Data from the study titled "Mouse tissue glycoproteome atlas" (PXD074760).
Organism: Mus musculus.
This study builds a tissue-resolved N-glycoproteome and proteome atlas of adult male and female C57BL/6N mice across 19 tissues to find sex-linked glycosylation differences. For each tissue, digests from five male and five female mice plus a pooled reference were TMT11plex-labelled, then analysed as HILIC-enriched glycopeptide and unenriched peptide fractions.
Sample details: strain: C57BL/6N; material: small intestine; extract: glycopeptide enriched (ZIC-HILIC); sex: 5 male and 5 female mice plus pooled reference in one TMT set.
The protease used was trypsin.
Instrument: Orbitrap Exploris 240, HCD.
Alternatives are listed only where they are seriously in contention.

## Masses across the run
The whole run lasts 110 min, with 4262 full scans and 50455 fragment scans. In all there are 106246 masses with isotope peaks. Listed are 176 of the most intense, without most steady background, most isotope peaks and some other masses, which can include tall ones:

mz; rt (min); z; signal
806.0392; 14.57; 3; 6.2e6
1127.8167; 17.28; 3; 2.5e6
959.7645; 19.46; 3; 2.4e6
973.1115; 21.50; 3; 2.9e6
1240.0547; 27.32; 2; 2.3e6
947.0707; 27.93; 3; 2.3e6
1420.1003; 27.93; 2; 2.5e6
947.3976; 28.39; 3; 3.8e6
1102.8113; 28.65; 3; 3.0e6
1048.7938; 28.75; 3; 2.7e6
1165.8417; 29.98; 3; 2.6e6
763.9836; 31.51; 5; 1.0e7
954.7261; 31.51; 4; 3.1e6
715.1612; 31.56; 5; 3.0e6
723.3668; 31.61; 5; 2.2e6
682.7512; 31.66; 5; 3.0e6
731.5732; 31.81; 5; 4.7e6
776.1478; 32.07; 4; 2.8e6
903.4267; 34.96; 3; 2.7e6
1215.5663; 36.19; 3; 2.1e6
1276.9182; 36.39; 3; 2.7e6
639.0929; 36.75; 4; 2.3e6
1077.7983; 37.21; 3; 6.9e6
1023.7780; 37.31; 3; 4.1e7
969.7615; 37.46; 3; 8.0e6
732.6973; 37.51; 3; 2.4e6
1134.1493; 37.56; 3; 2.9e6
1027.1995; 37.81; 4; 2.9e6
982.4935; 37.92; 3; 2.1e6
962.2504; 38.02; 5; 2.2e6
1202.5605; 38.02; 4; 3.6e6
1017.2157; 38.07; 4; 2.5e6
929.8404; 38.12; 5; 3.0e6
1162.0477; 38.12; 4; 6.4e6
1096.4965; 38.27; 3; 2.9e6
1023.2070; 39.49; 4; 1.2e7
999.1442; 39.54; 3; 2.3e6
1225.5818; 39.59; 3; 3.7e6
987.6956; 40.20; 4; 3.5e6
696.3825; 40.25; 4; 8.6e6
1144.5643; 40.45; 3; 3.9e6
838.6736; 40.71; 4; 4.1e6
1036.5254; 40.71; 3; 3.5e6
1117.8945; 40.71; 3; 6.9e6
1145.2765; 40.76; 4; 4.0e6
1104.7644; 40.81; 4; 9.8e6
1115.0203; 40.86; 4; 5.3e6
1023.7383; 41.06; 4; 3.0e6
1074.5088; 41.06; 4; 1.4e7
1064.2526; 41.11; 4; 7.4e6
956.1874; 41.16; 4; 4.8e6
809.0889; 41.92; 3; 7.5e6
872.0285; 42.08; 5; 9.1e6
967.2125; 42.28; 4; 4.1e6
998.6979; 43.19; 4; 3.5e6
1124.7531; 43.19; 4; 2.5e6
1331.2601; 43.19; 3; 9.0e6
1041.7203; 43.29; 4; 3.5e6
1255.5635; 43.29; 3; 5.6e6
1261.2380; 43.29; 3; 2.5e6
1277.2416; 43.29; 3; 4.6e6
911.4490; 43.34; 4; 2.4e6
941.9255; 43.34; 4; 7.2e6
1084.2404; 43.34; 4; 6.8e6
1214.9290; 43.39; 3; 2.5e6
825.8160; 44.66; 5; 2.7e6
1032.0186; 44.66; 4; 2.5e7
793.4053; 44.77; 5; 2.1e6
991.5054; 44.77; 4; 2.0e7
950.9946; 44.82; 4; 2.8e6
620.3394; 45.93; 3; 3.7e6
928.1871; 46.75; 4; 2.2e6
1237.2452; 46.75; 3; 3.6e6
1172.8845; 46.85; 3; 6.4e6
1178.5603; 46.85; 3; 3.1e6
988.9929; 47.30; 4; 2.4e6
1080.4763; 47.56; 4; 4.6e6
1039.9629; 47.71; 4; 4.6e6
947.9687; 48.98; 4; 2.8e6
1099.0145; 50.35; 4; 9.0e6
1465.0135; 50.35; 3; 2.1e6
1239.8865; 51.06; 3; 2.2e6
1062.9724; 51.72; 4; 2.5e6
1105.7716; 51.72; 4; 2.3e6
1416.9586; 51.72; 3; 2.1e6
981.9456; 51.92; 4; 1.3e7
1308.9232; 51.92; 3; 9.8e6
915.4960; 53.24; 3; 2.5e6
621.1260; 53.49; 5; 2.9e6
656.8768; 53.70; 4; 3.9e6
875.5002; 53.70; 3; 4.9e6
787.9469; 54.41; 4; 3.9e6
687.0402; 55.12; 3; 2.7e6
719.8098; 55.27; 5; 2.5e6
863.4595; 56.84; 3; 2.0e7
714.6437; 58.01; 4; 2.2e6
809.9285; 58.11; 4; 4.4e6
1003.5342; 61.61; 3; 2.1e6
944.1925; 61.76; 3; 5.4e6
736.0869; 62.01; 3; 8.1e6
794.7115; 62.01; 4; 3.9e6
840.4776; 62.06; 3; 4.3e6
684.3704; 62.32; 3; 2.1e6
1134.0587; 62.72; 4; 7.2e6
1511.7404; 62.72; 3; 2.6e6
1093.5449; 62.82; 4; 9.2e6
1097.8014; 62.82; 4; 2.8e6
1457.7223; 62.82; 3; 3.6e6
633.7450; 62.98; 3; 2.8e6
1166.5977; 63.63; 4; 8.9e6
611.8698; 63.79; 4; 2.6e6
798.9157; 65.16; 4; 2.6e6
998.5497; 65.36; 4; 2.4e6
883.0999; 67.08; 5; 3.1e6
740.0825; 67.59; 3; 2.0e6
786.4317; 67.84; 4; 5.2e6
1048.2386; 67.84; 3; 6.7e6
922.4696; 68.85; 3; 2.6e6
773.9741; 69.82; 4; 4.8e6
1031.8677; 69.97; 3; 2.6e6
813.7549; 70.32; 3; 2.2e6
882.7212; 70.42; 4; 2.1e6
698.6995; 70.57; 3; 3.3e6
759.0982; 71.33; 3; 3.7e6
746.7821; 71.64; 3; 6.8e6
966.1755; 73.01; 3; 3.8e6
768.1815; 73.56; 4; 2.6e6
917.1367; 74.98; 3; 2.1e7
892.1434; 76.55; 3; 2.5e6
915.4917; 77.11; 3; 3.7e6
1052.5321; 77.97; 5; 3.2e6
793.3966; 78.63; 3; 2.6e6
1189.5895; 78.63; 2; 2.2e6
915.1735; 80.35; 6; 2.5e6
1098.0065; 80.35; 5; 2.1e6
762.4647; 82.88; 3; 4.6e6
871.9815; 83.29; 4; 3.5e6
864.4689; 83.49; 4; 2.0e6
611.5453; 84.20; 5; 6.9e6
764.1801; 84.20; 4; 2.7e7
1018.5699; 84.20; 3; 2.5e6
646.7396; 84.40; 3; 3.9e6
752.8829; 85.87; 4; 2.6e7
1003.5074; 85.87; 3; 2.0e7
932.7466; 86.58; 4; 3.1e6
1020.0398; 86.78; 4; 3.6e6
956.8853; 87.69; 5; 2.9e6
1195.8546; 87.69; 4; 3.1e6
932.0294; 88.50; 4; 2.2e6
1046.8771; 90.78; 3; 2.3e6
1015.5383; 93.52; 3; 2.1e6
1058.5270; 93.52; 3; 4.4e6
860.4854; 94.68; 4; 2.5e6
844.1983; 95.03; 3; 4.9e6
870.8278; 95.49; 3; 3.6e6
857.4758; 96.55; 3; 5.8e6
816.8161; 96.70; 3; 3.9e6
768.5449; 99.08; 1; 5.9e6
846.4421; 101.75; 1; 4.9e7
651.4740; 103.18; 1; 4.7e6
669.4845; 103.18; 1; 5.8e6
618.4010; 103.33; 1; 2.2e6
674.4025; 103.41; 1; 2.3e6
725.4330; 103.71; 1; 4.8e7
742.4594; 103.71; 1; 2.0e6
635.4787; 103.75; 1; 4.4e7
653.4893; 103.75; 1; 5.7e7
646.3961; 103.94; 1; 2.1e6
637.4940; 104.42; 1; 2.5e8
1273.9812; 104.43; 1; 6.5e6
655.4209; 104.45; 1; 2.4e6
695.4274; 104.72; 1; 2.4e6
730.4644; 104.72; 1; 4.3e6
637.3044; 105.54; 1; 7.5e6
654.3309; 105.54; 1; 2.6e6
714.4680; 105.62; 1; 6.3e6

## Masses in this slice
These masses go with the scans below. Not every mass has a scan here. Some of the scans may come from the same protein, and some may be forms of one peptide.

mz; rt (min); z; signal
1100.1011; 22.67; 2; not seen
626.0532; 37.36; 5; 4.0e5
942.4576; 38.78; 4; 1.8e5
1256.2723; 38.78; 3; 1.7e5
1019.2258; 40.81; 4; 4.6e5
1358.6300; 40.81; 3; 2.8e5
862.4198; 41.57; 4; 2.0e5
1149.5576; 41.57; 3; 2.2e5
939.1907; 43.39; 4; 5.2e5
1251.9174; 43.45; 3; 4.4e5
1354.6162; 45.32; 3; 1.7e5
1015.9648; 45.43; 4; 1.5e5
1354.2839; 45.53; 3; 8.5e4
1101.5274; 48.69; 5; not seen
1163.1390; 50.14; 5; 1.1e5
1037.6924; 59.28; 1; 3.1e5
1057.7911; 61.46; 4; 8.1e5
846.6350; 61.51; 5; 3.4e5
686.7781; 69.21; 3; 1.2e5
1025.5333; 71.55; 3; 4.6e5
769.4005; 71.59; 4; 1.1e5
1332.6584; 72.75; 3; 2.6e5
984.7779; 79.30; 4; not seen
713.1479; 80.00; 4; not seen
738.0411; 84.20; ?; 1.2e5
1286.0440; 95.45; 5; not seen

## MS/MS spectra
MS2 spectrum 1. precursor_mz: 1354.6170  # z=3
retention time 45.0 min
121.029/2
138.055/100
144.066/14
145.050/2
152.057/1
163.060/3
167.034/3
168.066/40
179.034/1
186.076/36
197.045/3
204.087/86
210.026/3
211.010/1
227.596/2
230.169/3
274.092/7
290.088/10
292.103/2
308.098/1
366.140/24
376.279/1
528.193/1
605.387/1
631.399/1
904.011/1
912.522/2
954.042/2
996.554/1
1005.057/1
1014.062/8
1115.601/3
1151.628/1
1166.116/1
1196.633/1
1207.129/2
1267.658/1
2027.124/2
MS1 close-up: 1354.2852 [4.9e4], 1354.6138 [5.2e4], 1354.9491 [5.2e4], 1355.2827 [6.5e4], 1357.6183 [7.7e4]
Suggested sequence: (tmt)-YLNETQQLTQK(tmt), glycosylated (about 2238 Da of glycan, composition uncertain)
Conf.: probable
Next best: none close
Protein: Murinoglobulin-1 (Mug1, P28665)
Peak annotations: 376.28: y1; 605.39: y3; 138.06: HexNAc fragment; 144.07: HexNAc fragment; 168.07: HexNAc-2H2O; 186.08: HexNAc-H2O; 204.09: HexNAc; 274.09: NeuAc-H2O; 292.10: NeuAc; 366.14: HexHexNAc; 528.19: Hex2HexNAc; 912.52: Y0 2+; 1014.06: Y1 2+; 1115.60: Y2 2+; 1196.63: Y3 2+; 2027.12: Y1; 230.17: tag ion

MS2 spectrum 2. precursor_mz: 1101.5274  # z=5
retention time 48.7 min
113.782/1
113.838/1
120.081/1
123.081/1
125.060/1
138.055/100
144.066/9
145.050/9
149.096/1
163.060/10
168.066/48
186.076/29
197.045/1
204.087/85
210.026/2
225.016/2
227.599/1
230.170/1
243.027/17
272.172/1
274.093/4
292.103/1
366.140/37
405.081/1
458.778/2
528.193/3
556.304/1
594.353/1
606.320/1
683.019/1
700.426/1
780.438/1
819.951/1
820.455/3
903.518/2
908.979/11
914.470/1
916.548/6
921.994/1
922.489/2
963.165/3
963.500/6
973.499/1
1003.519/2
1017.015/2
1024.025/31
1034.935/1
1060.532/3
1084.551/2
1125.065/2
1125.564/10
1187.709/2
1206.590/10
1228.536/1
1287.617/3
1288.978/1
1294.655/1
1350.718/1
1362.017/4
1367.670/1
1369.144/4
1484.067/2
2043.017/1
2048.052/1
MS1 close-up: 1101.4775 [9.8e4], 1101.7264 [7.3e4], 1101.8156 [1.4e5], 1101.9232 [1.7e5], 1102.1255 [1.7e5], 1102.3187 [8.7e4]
Suggested sequence: unassigned

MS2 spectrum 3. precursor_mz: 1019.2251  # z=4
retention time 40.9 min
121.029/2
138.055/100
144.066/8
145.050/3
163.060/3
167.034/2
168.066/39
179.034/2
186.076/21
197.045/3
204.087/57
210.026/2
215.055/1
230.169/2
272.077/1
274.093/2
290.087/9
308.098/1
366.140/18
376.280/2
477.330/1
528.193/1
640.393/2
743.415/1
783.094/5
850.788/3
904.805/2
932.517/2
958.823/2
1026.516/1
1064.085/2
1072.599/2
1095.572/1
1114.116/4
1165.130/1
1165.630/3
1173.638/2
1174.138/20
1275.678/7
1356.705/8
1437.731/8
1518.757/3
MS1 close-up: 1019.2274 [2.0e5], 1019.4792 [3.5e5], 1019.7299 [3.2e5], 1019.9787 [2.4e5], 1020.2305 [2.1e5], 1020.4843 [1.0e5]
Suggested sequence: (tmt)-TIEQERNASFVYTK(tmt) carrying about 1930 Da of N-glycan of unsettled composition
Conf.: probable
Next best: none close
Protein: Murinoglobulin-1 (Mug1, P28665)
Peak annotations: 376.28: y1; 477.33: y2; 640.39: y3; 138.06: HexNAc fragment; 144.07: HexNAc fragment; 168.07: HexNAc-2H2O; 186.08: HexNAc-H2O; 204.09: HexNAc; 290.09: NeuGc-H2O; 308.10: NeuGc; 366.14: HexHexNAc; 528.19: Hex2HexNAc; 783.09: Y1 3+; 850.79: Y2 3+; 904.81: Y3 3+; 958.82: Y4 3+; 1072.60: Y0 2+; 1174.14: Y1 2+; 1275.68: Y2 2+; 1356.71: Y3 2+; 1437.73: Y4 2+; 1518.76: Y5 2+; 230.17: tag ion

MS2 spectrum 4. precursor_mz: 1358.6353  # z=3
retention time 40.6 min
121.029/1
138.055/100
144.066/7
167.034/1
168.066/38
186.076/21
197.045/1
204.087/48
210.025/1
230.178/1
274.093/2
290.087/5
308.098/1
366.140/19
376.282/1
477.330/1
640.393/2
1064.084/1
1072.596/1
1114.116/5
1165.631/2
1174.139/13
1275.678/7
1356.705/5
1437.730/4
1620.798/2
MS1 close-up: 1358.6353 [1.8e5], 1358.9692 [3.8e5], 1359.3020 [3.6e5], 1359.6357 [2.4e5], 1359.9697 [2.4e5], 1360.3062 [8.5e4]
Suggested sequence: (tmt)-TIEQERNASFVYTK(tmt) plus an N-glycan near 1930 Da; its composition is open
Conf.: probable
Next best: none close
Protein: Murinoglobulin-1 (Mug1, P28665)
Peak annotations: 376.28: y1; 477.33: y2; 640.39: y3; 138.06: HexNAc fragment; 144.07: HexNAc fragment; 168.07: HexNAc-2H2O; 186.08: HexNAc-H2O; 204.09: HexNAc; 290.09: NeuGc-H2O; 308.10: NeuGc; 366.14: HexHexNAc; 1072.60: Y0 2+; 1174.14: Y1 2+; 1275.68: Y2 2+; 1356.71: Y3 2+; 1437.73: Y4 2+

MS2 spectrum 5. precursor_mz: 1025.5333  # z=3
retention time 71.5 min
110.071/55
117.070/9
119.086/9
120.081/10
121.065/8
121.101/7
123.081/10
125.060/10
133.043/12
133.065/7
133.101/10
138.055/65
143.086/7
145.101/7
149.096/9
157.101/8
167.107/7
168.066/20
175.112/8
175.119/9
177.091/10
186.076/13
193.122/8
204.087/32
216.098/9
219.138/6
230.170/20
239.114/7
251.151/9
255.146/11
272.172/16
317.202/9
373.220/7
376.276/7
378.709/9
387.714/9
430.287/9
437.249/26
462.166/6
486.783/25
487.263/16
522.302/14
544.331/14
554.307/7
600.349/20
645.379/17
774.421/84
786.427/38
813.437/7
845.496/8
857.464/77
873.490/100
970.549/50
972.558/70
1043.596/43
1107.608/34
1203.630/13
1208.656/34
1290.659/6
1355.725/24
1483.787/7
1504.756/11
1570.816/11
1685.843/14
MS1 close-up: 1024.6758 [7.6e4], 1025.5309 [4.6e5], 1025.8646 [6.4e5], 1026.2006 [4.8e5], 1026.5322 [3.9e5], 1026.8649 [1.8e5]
Suggested sequence: (tmt)-SINTEVVAC(cam)SVDSQFTHLAWINTPR
Conf.: secure
Next best: none close
Protein: Peroxiredoxin-4 (Prdx4, O08807)
Peak annotations: 175.12: y1; 272.17: y2; 373.22: y3; 487.26: y4; 600.35: y5; 786.43: y6; 857.46: y7; 970.55: y8; 1107.61: y9; 554.31: y9 2+; 1208.66: y10; 1355.73: y11; 1483.79: y12; 1570.82: y13; 1685.84: y14; 317.20: b1; 430.29: b2; 544.33: b3; 645.38: b4; 774.42: b5; 873.49: b6; 972.56: b7; 1043.60: b8; 1203.63: b9; 1290.66: b10; 1504.76: b12; 255.15: y2-NH3; 845.50: a6; 216.10: int(NT); 239.11: int(TH); 251.15: int(HL); 462.17: int(C(cam)SVD); 110.07: immonium H; 120.08: immonium F; 133.04: immonium C(cam); 230.17: tag ion

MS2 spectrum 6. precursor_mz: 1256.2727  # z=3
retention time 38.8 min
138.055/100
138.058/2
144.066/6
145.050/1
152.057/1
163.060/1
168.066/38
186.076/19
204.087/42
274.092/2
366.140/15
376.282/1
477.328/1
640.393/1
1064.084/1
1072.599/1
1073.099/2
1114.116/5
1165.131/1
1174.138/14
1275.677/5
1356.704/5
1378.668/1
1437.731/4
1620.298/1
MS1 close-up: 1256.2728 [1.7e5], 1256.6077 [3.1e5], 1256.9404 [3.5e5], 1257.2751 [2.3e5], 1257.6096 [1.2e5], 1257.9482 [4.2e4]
Suggested sequence: (tmt)-TIEQERNASFVYTK(tmt) plus an N-glycan near 1623 Da; its composition is open
Conf.: probable
Next best: none close
Protein: Murinoglobulin-1 (Mug1, P28665)
Peak annotations: 376.28: y1; 477.33: y2; 640.39: y3; 138.06: HexNAc fragment; 144.07: HexNAc fragment; 168.07: HexNAc-2H2O; 186.08: HexNAc-H2O; 204.09: HexNAc; 366.14: HexHexNAc; 1072.60: Y0 2+; 1174.14: Y1 2+; 1275.68: Y2 2+; 1356.70: Y3 2+; 1437.73: Y4 2+; 1073.10: Y0 2+ iso1

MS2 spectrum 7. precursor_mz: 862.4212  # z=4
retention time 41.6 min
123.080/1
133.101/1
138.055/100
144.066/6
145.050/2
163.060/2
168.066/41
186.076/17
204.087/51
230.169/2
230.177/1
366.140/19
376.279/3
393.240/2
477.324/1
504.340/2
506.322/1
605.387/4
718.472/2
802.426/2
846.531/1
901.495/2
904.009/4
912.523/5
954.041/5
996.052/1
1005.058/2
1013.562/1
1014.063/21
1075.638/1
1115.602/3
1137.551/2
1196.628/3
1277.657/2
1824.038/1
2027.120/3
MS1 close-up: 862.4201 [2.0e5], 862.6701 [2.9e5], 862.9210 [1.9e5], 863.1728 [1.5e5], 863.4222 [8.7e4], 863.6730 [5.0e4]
Suggested sequence: (tmt)-YLNETQQLTQK(tmt), glycosylated (about 1623 Da of glycan, composition uncertain)
Conf.: probable
Next best: none close
Protein: Murinoglobulin-1 (Mug1, P28665)
Peak annotations: 376.28: y1; 504.34: y2; 605.39: y3; 718.47: y4; 846.53: y5; 1075.64: y7; 393.24: b1; 506.32: b2; 138.06: HexNAc fragment; 144.07: HexNAc fragment; 168.07: HexNAc-2H2O; 186.08: HexNAc-H2O; 204.09: HexNAc; 366.14: HexHexNAc; 912.52: Y0 2+; 1014.06: Y1 2+; 1115.60: Y2 2+; 1196.63: Y3 2+; 1277.66: Y4 2+; 1824.04: Y0; 2027.12: Y1

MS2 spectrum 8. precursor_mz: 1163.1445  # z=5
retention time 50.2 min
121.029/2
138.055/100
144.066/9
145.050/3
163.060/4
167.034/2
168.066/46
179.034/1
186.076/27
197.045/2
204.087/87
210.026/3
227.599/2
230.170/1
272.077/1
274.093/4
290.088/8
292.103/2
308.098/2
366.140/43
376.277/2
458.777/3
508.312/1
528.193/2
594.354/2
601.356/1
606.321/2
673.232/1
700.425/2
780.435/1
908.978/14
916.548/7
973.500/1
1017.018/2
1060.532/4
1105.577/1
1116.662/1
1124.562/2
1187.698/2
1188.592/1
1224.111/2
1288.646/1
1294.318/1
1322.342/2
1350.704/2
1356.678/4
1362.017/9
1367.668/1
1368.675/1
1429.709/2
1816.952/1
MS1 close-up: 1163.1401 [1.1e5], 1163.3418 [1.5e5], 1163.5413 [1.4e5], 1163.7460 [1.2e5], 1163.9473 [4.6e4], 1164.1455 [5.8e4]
Suggested sequence: (tmt)-SLGNVNFSVSAEAQQSSEPC(cam)GSEVATVPETGRK(tmt) plus an N-glycan near 1931 Da; its composition is open
Conf.: probable
Next best: none close
Protein: Murinoglobulin-1 (Mug1, P28665)
Peak annotations: 376.28: y1; 916.55: y6; 458.78: y6 2+; 508.31: y7 2+; 1116.66: y8; 1187.70: y9; 594.35: y9 2+; 780.44: y13 2+; 1816.95: y15; 908.98: y15 2+; 606.32: y15 3+; 973.50: y16 2+; 1017.02: y17 2+; 1060.53: y18 2+; 1124.56: y19 2+; 1188.59: y20 2+; 1224.11: y21 2+; 1367.67: y24 2+; 601.36: b4; 700.43: b5; 138.06: HexNAc fragment; 144.07: HexNAc fragment; 168.07: HexNAc-2H2O; 186.08: HexNAc-H2O; 204.09: HexNAc; 366.14: HexHexNAc; 528.19: Hex2HexNAc; 1294.32: Y0 3+; 1362.02: Y1 3+; 1429.71: Y2 3+; 230.17: tag ion

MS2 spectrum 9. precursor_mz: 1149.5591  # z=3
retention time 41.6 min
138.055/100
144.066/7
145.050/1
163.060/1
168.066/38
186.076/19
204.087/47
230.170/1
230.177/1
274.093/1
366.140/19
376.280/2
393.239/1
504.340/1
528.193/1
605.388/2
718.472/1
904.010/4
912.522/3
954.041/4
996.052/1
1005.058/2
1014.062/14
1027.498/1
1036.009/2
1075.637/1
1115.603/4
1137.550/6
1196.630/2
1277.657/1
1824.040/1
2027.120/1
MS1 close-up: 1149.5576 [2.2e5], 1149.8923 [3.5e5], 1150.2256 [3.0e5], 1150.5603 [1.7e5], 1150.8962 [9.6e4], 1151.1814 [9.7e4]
Suggested sequence: (tmt)-YLNETQQLTQK(tmt) with an N-glycan of about 1623 Da, composition not settled
Conf.: probable
Next best: none close
Protein: Murinoglobulin-1 (Mug1, P28665)
Peak annotations: 376.28: y1; 504.34: y2; 605.39: y3; 718.47: y4; 1075.64: y7; 393.24: b1; 138.06: HexNAc fragment; 144.07: HexNAc fragment; 168.07: HexNAc-2H2O; 186.08: HexNAc-H2O; 204.09: HexNAc; 366.14: HexHexNAc; 528.19: Hex2HexNAc; 912.52: Y0 2+; 1014.06: Y1 2+; 1115.60: Y2 2+; 1196.63: Y3 2+; 1277.66: Y4 2+; 1824.04: Y0; 2027.12: Y1; 230.17: tag ion

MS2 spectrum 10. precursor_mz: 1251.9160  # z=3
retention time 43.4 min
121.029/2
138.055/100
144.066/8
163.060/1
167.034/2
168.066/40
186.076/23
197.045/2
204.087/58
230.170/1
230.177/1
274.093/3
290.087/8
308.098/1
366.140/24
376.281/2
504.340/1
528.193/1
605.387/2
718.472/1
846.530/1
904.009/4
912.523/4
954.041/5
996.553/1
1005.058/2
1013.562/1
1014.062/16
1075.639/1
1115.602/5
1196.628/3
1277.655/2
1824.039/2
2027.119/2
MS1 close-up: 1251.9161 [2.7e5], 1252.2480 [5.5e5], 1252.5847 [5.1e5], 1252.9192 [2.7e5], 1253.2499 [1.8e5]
Suggested sequence: (tmt)-YLNETQQLTQK(tmt) plus an N-glycan near 1930 Da; its composition is open
Conf.: probable
Next best: none close
Protein: Murinoglobulin-1 (Mug1, P28665)
Peak annotations: 376.28: y1; 504.34: y2; 605.39: y3; 718.47: y4; 846.53: y5; 1075.64: y7; 138.06: HexNAc fragment; 144.07: HexNAc fragment; 168.07: HexNAc-2H2O; 186.08: HexNAc-H2O; 204.09: HexNAc; 290.09: NeuGc-H2O; 308.10: NeuGc; 366.14: HexHexNAc; 528.19: Hex2HexNAc; 912.52: Y0 2+; 1014.06: Y1 2+; 1115.60: Y2 2+; 1196.63: Y3 2+; 1277.66: Y4 2+; 1824.04: Y0; 2027.12: Y1; 230.17: tag ion

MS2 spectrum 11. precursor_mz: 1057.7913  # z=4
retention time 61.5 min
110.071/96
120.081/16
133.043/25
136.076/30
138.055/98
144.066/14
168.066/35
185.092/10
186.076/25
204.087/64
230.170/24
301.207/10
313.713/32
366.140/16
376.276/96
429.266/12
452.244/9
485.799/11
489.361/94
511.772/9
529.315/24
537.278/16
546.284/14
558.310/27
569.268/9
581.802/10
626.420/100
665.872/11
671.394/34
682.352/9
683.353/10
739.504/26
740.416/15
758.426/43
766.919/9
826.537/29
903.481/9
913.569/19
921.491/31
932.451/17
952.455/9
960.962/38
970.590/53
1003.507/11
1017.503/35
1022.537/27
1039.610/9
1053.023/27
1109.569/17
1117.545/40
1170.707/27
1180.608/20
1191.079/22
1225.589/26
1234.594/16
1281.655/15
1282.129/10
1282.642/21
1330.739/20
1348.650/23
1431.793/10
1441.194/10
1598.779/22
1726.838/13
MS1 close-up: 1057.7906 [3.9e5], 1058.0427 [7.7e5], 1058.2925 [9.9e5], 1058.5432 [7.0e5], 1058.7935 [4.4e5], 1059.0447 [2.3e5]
Suggested sequence: (tmt)-AQELSYTSATTTDQHGLAEFSIDTTC(cam)ISGSSLHIK(tmt)
Conf.: secure
Next best: none close
Protein: Murinoglobulin-1 (Mug1, P28665)
Peak annotations: 376.28: y1; 489.36: y2; 626.42: y3; 313.71: y3 2+; 739.50: y4; 826.54: y5; 913.57: y6; 970.59: y7; 485.80: y7 2+; 529.32: y8 2+; 1170.71: y9; 1330.74: y10; 665.87: y10 2+; 1431.79: y11; 766.92: y12 2+; 301.21: b1; 429.27: b2; 558.31: b3; 671.39: b4; 758.43: b5; 921.49: b6; 1022.54: b7; 1109.57: b8; 1180.61: b9; 1281.66: b10; 1598.78: b13; 1726.84: b14; 932.45: b15 2+; 960.96: b16 2+; 1017.50: b17 2+; 1053.02: b18 2+; 1117.55: b19 2+; 1191.08: b20 2+; 1234.59: b21 2+; 1348.65: b23 2+; 1039.61: y8-H2O; 740.42: b5-H2O; 903.48: b6-H2O; 952.46: b16-NH3 2+; 1225.59: b21-H2O 2+; 1282.13: b22-H2O 2+; 1441.19: b25-NH3 2+; 110.07: immonium H; 120.08: immonium F; 133.04: immonium C(cam); 136.08: immonium Y; 230.17: tag ion; 1282.64: b22-H2O 2+ iso1

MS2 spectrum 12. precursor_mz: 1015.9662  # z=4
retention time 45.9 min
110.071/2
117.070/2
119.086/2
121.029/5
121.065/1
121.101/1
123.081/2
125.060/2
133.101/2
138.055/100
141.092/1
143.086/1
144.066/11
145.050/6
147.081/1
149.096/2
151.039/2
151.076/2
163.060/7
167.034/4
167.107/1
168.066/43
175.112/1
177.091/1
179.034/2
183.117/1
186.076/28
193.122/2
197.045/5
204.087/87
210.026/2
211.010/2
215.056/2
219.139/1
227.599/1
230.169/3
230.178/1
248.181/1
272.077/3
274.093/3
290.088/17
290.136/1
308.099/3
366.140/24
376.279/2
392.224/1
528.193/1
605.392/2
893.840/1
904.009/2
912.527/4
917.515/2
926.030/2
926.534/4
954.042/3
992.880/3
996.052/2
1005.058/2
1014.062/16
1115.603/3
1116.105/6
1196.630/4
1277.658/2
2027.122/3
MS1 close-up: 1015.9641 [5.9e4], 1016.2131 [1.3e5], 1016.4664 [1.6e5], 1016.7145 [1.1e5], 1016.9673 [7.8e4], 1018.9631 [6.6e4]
Suggested sequence: (tmt)-YLNETQQLTQK(tmt) with an N-glycan of about 2237 Da, composition not settled
Conf.: probable
Next best: none close
Protein: Murinoglobulin-1 (Mug1, P28665)
Peak annotations: 376.28: y1; 605.39: y3; 138.06: HexNAc fragment; 144.07: HexNAc fragment; 168.07: HexNAc-2H2O; 186.08: HexNAc-H2O; 204.09: HexNAc; 290.09: NeuGc-H2O; 308.10: NeuGc; 366.14: HexHexNAc; 528.19: Hex2HexNAc; 912.53: Y0 2+; 1014.06: Y1 2+; 1115.60: Y2 2+; 1196.63: Y3 2+; 1277.66: Y4 2+; 2027.12: Y1; 230.17: tag ion; 1116.11: Y2 2+ iso1

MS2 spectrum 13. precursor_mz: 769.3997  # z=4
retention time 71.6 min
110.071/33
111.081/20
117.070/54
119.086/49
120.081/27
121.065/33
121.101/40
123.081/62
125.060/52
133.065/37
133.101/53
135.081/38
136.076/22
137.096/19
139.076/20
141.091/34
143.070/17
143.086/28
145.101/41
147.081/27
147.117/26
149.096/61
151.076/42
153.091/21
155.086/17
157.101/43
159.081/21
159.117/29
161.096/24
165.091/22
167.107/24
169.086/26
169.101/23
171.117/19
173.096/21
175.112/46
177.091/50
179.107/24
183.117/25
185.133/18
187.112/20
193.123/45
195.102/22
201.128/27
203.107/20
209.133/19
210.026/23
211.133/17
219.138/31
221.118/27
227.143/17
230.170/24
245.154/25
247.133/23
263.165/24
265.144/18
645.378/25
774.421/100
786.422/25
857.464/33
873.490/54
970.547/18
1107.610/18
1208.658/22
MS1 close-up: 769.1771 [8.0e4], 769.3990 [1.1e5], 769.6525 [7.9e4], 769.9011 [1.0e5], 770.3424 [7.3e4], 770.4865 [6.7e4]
The same neutral mass as scan 5, at another charge and at about the same time. Shared peaks include scan 5's b4, b5, b6, y6, y7, y8, y9 and y10.
Suggested sequence: (tmt)-SINTEVVAC(cam)SVDSQFTHLAWINTPR
Conf.: probable
Next best: none close
Protein: Peroxiredoxin-4 (Prdx4, O08807)
Peak annotations: 187.11: y3 2+; 786.42: y6; 857.46: y7; 970.55: y8; 1107.61: y9; 1208.66: y10; 645.38: b4; 774.42: b5; 873.49: b6; 110.07: immonium H; 120.08: immonium F; 230.17: tag ion

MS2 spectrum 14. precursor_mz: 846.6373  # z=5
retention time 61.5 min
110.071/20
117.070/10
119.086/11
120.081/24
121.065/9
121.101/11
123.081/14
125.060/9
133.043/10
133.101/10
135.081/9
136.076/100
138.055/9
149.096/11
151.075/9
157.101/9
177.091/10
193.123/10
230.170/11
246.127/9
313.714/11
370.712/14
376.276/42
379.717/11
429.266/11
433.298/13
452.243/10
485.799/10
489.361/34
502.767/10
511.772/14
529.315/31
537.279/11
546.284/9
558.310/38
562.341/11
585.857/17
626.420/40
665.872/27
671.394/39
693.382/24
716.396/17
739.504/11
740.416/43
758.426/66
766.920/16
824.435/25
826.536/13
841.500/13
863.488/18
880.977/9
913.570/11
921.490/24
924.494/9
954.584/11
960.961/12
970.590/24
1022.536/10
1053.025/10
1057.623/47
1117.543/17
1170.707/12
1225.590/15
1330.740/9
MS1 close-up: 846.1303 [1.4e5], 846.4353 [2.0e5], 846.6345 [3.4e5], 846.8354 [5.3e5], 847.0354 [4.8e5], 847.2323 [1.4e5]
Suggested sequence: (tmt)-AQELSYTSATTTDQHGLAEFSIDTTC(cam)ISGSSLHIK(tmt) as its M+1 isotope
Conf.: secure
Next best: none close
Protein: Murinoglobulin-1 (Mug1, P28665)
Peak annotations: 376.28: y1; 489.36: y2; 626.42: y3; 313.71: y3 2+; 739.50: y4; 826.54: y5; 913.57: y6; 970.59: y7; 485.80: y7 2+; 1057.62: y8; 529.32: y8 2+; 1170.71: y9; 585.86: y9 2+; 1330.74: y10; 665.87: y10 2+; 716.40: y11 2+; 766.92: y12 2+; 824.44: y13 2+; 880.98: y14 2+; 924.49: y15 2+; 429.27: b2; 558.31: b3; 671.39: b4; 758.43: b5; 921.49: b6; 1022.54: b7; 960.96: b16 2+; 1053.03: b18 2+; 1117.54: b19 2+; 740.42: b5-H2O; 1225.59: b21-H2O 2+; 110.07: immonium H; 120.08: immonium F; 133.04: immonium C(cam); 136.08: immonium Y; 230.17: tag ion

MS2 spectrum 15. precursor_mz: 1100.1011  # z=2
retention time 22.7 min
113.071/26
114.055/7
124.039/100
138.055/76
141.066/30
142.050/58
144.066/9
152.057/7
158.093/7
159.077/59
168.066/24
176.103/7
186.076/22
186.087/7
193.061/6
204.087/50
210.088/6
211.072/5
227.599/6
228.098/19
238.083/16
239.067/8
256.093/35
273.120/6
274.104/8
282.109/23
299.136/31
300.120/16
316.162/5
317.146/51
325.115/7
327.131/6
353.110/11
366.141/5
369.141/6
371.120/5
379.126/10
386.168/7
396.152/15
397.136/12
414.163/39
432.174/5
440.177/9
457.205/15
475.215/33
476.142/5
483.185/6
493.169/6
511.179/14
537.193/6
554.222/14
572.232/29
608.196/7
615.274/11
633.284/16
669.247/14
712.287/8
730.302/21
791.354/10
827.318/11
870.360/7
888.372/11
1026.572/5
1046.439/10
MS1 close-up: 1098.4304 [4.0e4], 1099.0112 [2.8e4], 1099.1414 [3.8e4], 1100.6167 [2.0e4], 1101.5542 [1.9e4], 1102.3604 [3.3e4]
Suggested sequence: (ac)-GAGASAEEK(tmt)HSRELEK(tmt)
Conf.: uncertain
Next best: none close
Protein: Guanine nucleotide-binding protein G(t) subunit alpha-1 (Gnat1, P20612), if the peptide is right
Peak annotations: 228.10: b3; 299.14: b4; 386.17: b5; 457.21: b6; 210.09: b3-H2O

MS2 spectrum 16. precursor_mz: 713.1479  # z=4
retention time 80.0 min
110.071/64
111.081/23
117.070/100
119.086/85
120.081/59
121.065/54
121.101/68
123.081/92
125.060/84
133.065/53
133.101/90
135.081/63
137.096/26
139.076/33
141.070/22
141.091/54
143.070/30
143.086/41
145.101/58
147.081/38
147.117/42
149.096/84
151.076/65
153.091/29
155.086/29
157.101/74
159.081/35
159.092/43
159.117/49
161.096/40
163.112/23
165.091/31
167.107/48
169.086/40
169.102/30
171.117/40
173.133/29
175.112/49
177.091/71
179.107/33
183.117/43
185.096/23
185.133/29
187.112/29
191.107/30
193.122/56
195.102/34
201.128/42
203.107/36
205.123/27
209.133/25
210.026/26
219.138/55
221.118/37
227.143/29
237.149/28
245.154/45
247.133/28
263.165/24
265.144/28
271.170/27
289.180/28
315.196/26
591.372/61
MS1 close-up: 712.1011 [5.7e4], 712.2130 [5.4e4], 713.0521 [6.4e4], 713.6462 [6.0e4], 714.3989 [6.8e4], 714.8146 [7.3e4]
Suggested sequence: (tmt)-AFIFIDESHITHAFTWLSQK(tmt)
Conf.: uncertain
Next best: none close
Protein: Murinoglobulin-1 (Mug1, P28665), if the peptide is right
Peak annotations: 591.37: y3; 110.07: immonium H; 120.08: immonium F; 159.09: immonium W

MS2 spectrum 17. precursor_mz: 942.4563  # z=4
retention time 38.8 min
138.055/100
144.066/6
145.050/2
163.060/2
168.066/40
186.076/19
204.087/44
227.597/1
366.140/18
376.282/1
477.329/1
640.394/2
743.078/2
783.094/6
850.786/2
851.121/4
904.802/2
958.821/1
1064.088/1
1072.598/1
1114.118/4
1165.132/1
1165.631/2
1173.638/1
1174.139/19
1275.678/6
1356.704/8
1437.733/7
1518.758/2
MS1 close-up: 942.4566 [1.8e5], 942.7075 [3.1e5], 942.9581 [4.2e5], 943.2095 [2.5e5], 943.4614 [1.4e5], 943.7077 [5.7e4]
Suggested sequence: (tmt)-TIEQERNASFVYTK(tmt), glycosylated (about 1623 Da of glycan, composition uncertain)
Conf.: probable
Next best: none close
Protein: Murinoglobulin-1 (Mug1, P28665)
Peak annotations: 376.28: y1; 477.33: y2; 640.39: y3; 138.06: HexNAc fragment; 144.07: HexNAc fragment; 168.07: HexNAc-2H2O; 186.08: HexNAc-H2O; 204.09: HexNAc; 366.14: HexHexNAc; 783.09: Y1 3+; 850.79: Y2 3+; 904.80: Y3 3+; 958.82: Y4 3+; 1072.60: Y0 2+; 1174.14: Y1 2+; 1275.68: Y2 2+; 1356.70: Y3 2+; 1437.73: Y4 2+; 1518.76: Y5 2+; 851.12: Y2 3+ iso1

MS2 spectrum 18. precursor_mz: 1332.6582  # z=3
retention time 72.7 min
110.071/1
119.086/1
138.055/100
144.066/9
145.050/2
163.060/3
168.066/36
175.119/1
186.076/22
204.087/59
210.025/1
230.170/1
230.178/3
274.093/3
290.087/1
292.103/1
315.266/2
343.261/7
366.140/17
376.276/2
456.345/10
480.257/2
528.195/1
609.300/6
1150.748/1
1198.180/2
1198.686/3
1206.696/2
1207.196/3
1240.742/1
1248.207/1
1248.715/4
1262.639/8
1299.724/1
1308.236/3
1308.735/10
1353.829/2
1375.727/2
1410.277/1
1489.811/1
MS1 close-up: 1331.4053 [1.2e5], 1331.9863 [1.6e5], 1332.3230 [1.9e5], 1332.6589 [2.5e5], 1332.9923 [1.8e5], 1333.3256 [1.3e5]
Suggested sequence: (tmt)-ILPNGSLLLPATGIVDEGTFR carrying about 1582 Da of N-glycan of unsettled composition, taking the precursor as the M+2 isotope peak
Conf.: probable
Next best: none close
Protein: Advanced glycosylation end product-specific receptor (Ager, Q62151)
Peak annotations: 175.12: y1; 480.26: y4; 609.30: y5; 1262.64: y12; 1375.73: y13; 1150.75: b9; 138.06: HexNAc fragment; 144.07: HexNAc fragment; 168.07: HexNAc-2H2O; 186.08: HexNAc-H2O; 204.09: HexNAc; 366.14: HexHexNAc; 528.20: Hex2HexNAc; 1206.70: Y0 2+; 1308.24: Y1 2+; 230.17: tag ion; 1207.20: Y0 2+ iso1; 1308.74: Y1 2+ iso1

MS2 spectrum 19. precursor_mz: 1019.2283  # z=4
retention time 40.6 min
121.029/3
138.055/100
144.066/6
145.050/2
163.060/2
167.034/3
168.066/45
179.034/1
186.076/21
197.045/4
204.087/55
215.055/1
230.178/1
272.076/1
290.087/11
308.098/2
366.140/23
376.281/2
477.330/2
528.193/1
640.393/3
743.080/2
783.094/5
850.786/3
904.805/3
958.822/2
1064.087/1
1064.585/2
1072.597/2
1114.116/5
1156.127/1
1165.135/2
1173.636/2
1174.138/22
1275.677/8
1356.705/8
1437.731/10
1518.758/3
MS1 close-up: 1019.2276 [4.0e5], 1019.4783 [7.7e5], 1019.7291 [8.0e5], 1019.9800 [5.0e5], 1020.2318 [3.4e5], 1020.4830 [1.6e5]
Suggested sequence: (tmt)-TIEQERNASFVYTK(tmt), glycosylated (about 1930 Da of glycan, composition uncertain)
Conf.: probable
Next best: none close
Protein: Murinoglobulin-1 (Mug1, P28665)
Peak annotations: 376.28: y1; 477.33: y2; 640.39: y3; 138.06: HexNAc fragment; 144.07: HexNAc fragment; 168.07: HexNAc-2H2O; 186.08: HexNAc-H2O; 204.09: HexNAc; 290.09: NeuGc-H2O; 308.10: NeuGc; 366.14: HexHexNAc; 528.19: Hex2HexNAc; 783.09: Y1 3+; 850.79: Y2 3+; 904.81: Y3 3+; 958.82: Y4 3+; 1072.60: Y0 2+; 1174.14: Y1 2+; 1275.68: Y2 2+; 1356.71: Y3 2+; 1437.73: Y4 2+; 1518.76: Y5 2+

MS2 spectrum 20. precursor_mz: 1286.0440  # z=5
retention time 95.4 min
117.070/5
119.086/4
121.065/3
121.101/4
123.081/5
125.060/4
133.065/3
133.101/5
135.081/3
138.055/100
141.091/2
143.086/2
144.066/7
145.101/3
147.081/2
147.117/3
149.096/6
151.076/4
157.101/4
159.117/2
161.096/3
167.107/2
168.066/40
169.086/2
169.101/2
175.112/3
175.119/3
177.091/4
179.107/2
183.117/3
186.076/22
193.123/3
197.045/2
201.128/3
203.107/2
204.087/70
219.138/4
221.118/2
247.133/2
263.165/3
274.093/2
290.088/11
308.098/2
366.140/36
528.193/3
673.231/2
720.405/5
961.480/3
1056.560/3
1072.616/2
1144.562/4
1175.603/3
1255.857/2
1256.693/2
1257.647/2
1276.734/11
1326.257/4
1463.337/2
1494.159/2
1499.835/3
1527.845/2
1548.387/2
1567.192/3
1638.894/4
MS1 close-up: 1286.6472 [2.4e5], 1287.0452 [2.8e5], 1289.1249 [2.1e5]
Suggested sequence: unknown

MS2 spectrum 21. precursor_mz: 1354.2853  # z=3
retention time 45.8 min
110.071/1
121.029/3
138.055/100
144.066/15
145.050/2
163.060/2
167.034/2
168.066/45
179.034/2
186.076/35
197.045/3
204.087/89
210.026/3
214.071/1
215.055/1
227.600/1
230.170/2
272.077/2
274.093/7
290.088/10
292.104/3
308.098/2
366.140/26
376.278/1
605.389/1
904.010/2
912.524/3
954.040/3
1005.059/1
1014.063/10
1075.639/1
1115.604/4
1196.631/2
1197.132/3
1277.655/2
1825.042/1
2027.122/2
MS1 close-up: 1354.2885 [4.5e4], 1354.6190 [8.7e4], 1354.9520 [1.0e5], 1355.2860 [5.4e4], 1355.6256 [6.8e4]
Suggested sequence: (tmt)-YLNETQQLTQK(tmt) plus an N-glycan near 2237 Da; its composition is open
Conf.: probable
Next best: none close
Protein: Murinoglobulin-1 (Mug1, P28665)
Peak annotations: 376.28: y1; 605.39: y3; 1075.64: y7; 138.06: HexNAc fragment; 144.07: HexNAc fragment; 168.07: HexNAc-2H2O; 186.08: HexNAc-H2O; 204.09: HexNAc; 290.09: NeuGc-H2O; 308.10: NeuGc; 366.14: HexHexNAc; 912.52: Y0 2+; 1014.06: Y1 2+; 1115.60: Y2 2+; 1196.63: Y3 2+; 1277.66: Y4 2+; 2027.12: Y1; 230.17: tag ion; 1197.13: Y3 2+ iso1

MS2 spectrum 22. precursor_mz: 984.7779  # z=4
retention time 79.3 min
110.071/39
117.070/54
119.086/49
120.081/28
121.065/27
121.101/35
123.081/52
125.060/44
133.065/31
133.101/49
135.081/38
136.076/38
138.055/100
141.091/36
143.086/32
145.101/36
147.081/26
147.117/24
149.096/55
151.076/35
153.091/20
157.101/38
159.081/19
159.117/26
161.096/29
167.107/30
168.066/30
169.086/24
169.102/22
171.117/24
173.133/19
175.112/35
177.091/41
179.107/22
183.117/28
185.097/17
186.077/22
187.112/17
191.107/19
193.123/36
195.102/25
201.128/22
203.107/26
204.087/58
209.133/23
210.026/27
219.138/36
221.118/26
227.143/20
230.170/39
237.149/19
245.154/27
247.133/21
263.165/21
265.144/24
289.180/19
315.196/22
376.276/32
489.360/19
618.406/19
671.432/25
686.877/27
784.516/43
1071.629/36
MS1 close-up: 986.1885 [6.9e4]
Suggested sequence: (tmt)-QLSLISGC(cam)GNLAEAVEGAVHIQEC(cam)VPENLELK(tmt)
Conf.: uncertain
Next best: none close
Protein: Lambda-crystallin homolog (Cryl1, Q99KP3), if the peptide is right
Peak annotations: 376.28: y1; 489.36: y2; 618.41: y3; 1071.63: y7; 671.43: b4; 784.52: b5; 110.07: immonium H; 230.17: tag ion

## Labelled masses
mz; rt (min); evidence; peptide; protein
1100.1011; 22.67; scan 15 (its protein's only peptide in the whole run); (ac)-GAGASAEEK(tmt)HSRELEK(tmt) (uncertain); Gnat1, if the peptide is right (rests on one peptide)
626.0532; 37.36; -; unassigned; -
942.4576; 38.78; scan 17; (tmt)-TIEQERNASFVYTK(tmt), glycosylated (about 1623 Da of glycan, composition uncertain); Mug1
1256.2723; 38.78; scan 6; (tmt)-TIEQERNASFVYTK(tmt) carrying about 1623 Da of N-glycan of unsettled composition; Mug1
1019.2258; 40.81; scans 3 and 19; (tmt)-TIEQERNASFVYTK(tmt), glycosylated (about 1930 Da of glycan, composition uncertain); Mug1
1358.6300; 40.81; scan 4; (tmt)-TIEQERNASFVYTK(tmt) plus an N-glycan near 1930 Da; its composition is open; Mug1
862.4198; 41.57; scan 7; (tmt)-YLNETQQLTQK(tmt), glycosylated (about 1623 Da of glycan, composition uncertain); Mug1
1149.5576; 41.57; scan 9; (tmt)-YLNETQQLTQK(tmt) with an N-glycan of about 1623 Da, composition not settled; Mug1
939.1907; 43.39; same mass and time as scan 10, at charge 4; (tmt)-YLNETQQLTQK(tmt) with an N-glycan of about 1930 Da, composition not settled; Mug1
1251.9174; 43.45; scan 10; (tmt)-YLNETQQLTQK(tmt) plus an N-glycan near 1930 Da; its composition is open; Mug1
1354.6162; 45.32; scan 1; (tmt)-YLNETQQLTQK(tmt), glycosylated (about 2238 Da of glycan, composition uncertain); Mug1
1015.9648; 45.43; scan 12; (tmt)-YLNETQQLTQK(tmt) with an N-glycan of about 2237 Da, composition not settled; Mug1
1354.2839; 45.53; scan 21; (tmt)-YLNETQQLTQK(tmt) with an N-glycan of about 2237 Da, composition not settled; Mug1
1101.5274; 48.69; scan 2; unassigned; -
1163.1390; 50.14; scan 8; (tmt)-SLGNVNFSVSAEAQQSSEPC(cam)GSEVATVPETGRK(tmt) carrying about 1931 Da of N-glycan of unsettled composition; Mug1
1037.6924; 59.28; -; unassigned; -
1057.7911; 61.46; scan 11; (tmt)-AQELSYTSATTTDQHGLAEFSIDTTC(cam)ISGSSLHIK(tmt); Mug1
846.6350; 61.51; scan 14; (tmt)-AQELSYTSATTTDQHGLAEFSIDTTC(cam)ISGSSLHIK(tmt) as its M+1 isotope; Mug1
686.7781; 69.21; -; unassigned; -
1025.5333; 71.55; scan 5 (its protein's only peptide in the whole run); (tmt)-SINTEVVAC(cam)SVDSQFTHLAWINTPR; Prdx4 (rests on one peptide)
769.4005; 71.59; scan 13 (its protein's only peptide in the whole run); (tmt)-SINTEVVAC(cam)SVDSQFTHLAWINTPR; Prdx4 (rests on one peptide)
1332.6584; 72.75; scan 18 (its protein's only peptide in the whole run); (tmt)-ILPNGSLLLPATGIVDEGTFR, glycosylated (about 1582 Da of glycan, composition uncertain), taking the precursor as the M+2 isotope peak; Ager (rests on one peptide)
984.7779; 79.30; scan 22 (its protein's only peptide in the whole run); (tmt)-QLSLISGC(cam)GNLAEAVEGAVHIQEC(cam)VPENLELK(tmt) (uncertain); Cryl1, if the peptide is right (rests on one peptide)
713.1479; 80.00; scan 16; (tmt)-AFIFIDESHITHAFTWLSQK(tmt) (uncertain); Mug1, if the peptide is right
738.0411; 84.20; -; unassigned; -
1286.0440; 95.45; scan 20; unassigned; -

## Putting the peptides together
- Scans 1, 3, 4, 6, 7, 8, 9, 10, 11, 12, 14, 17, 19 and 21: 4 peptides of Murinoglobulin-1 (Mug1, P28665). These scans cover residues 378-412, 866-898, 991-1001 and 1136-1149 of its 1476 residues. Scan 16 may belong here too.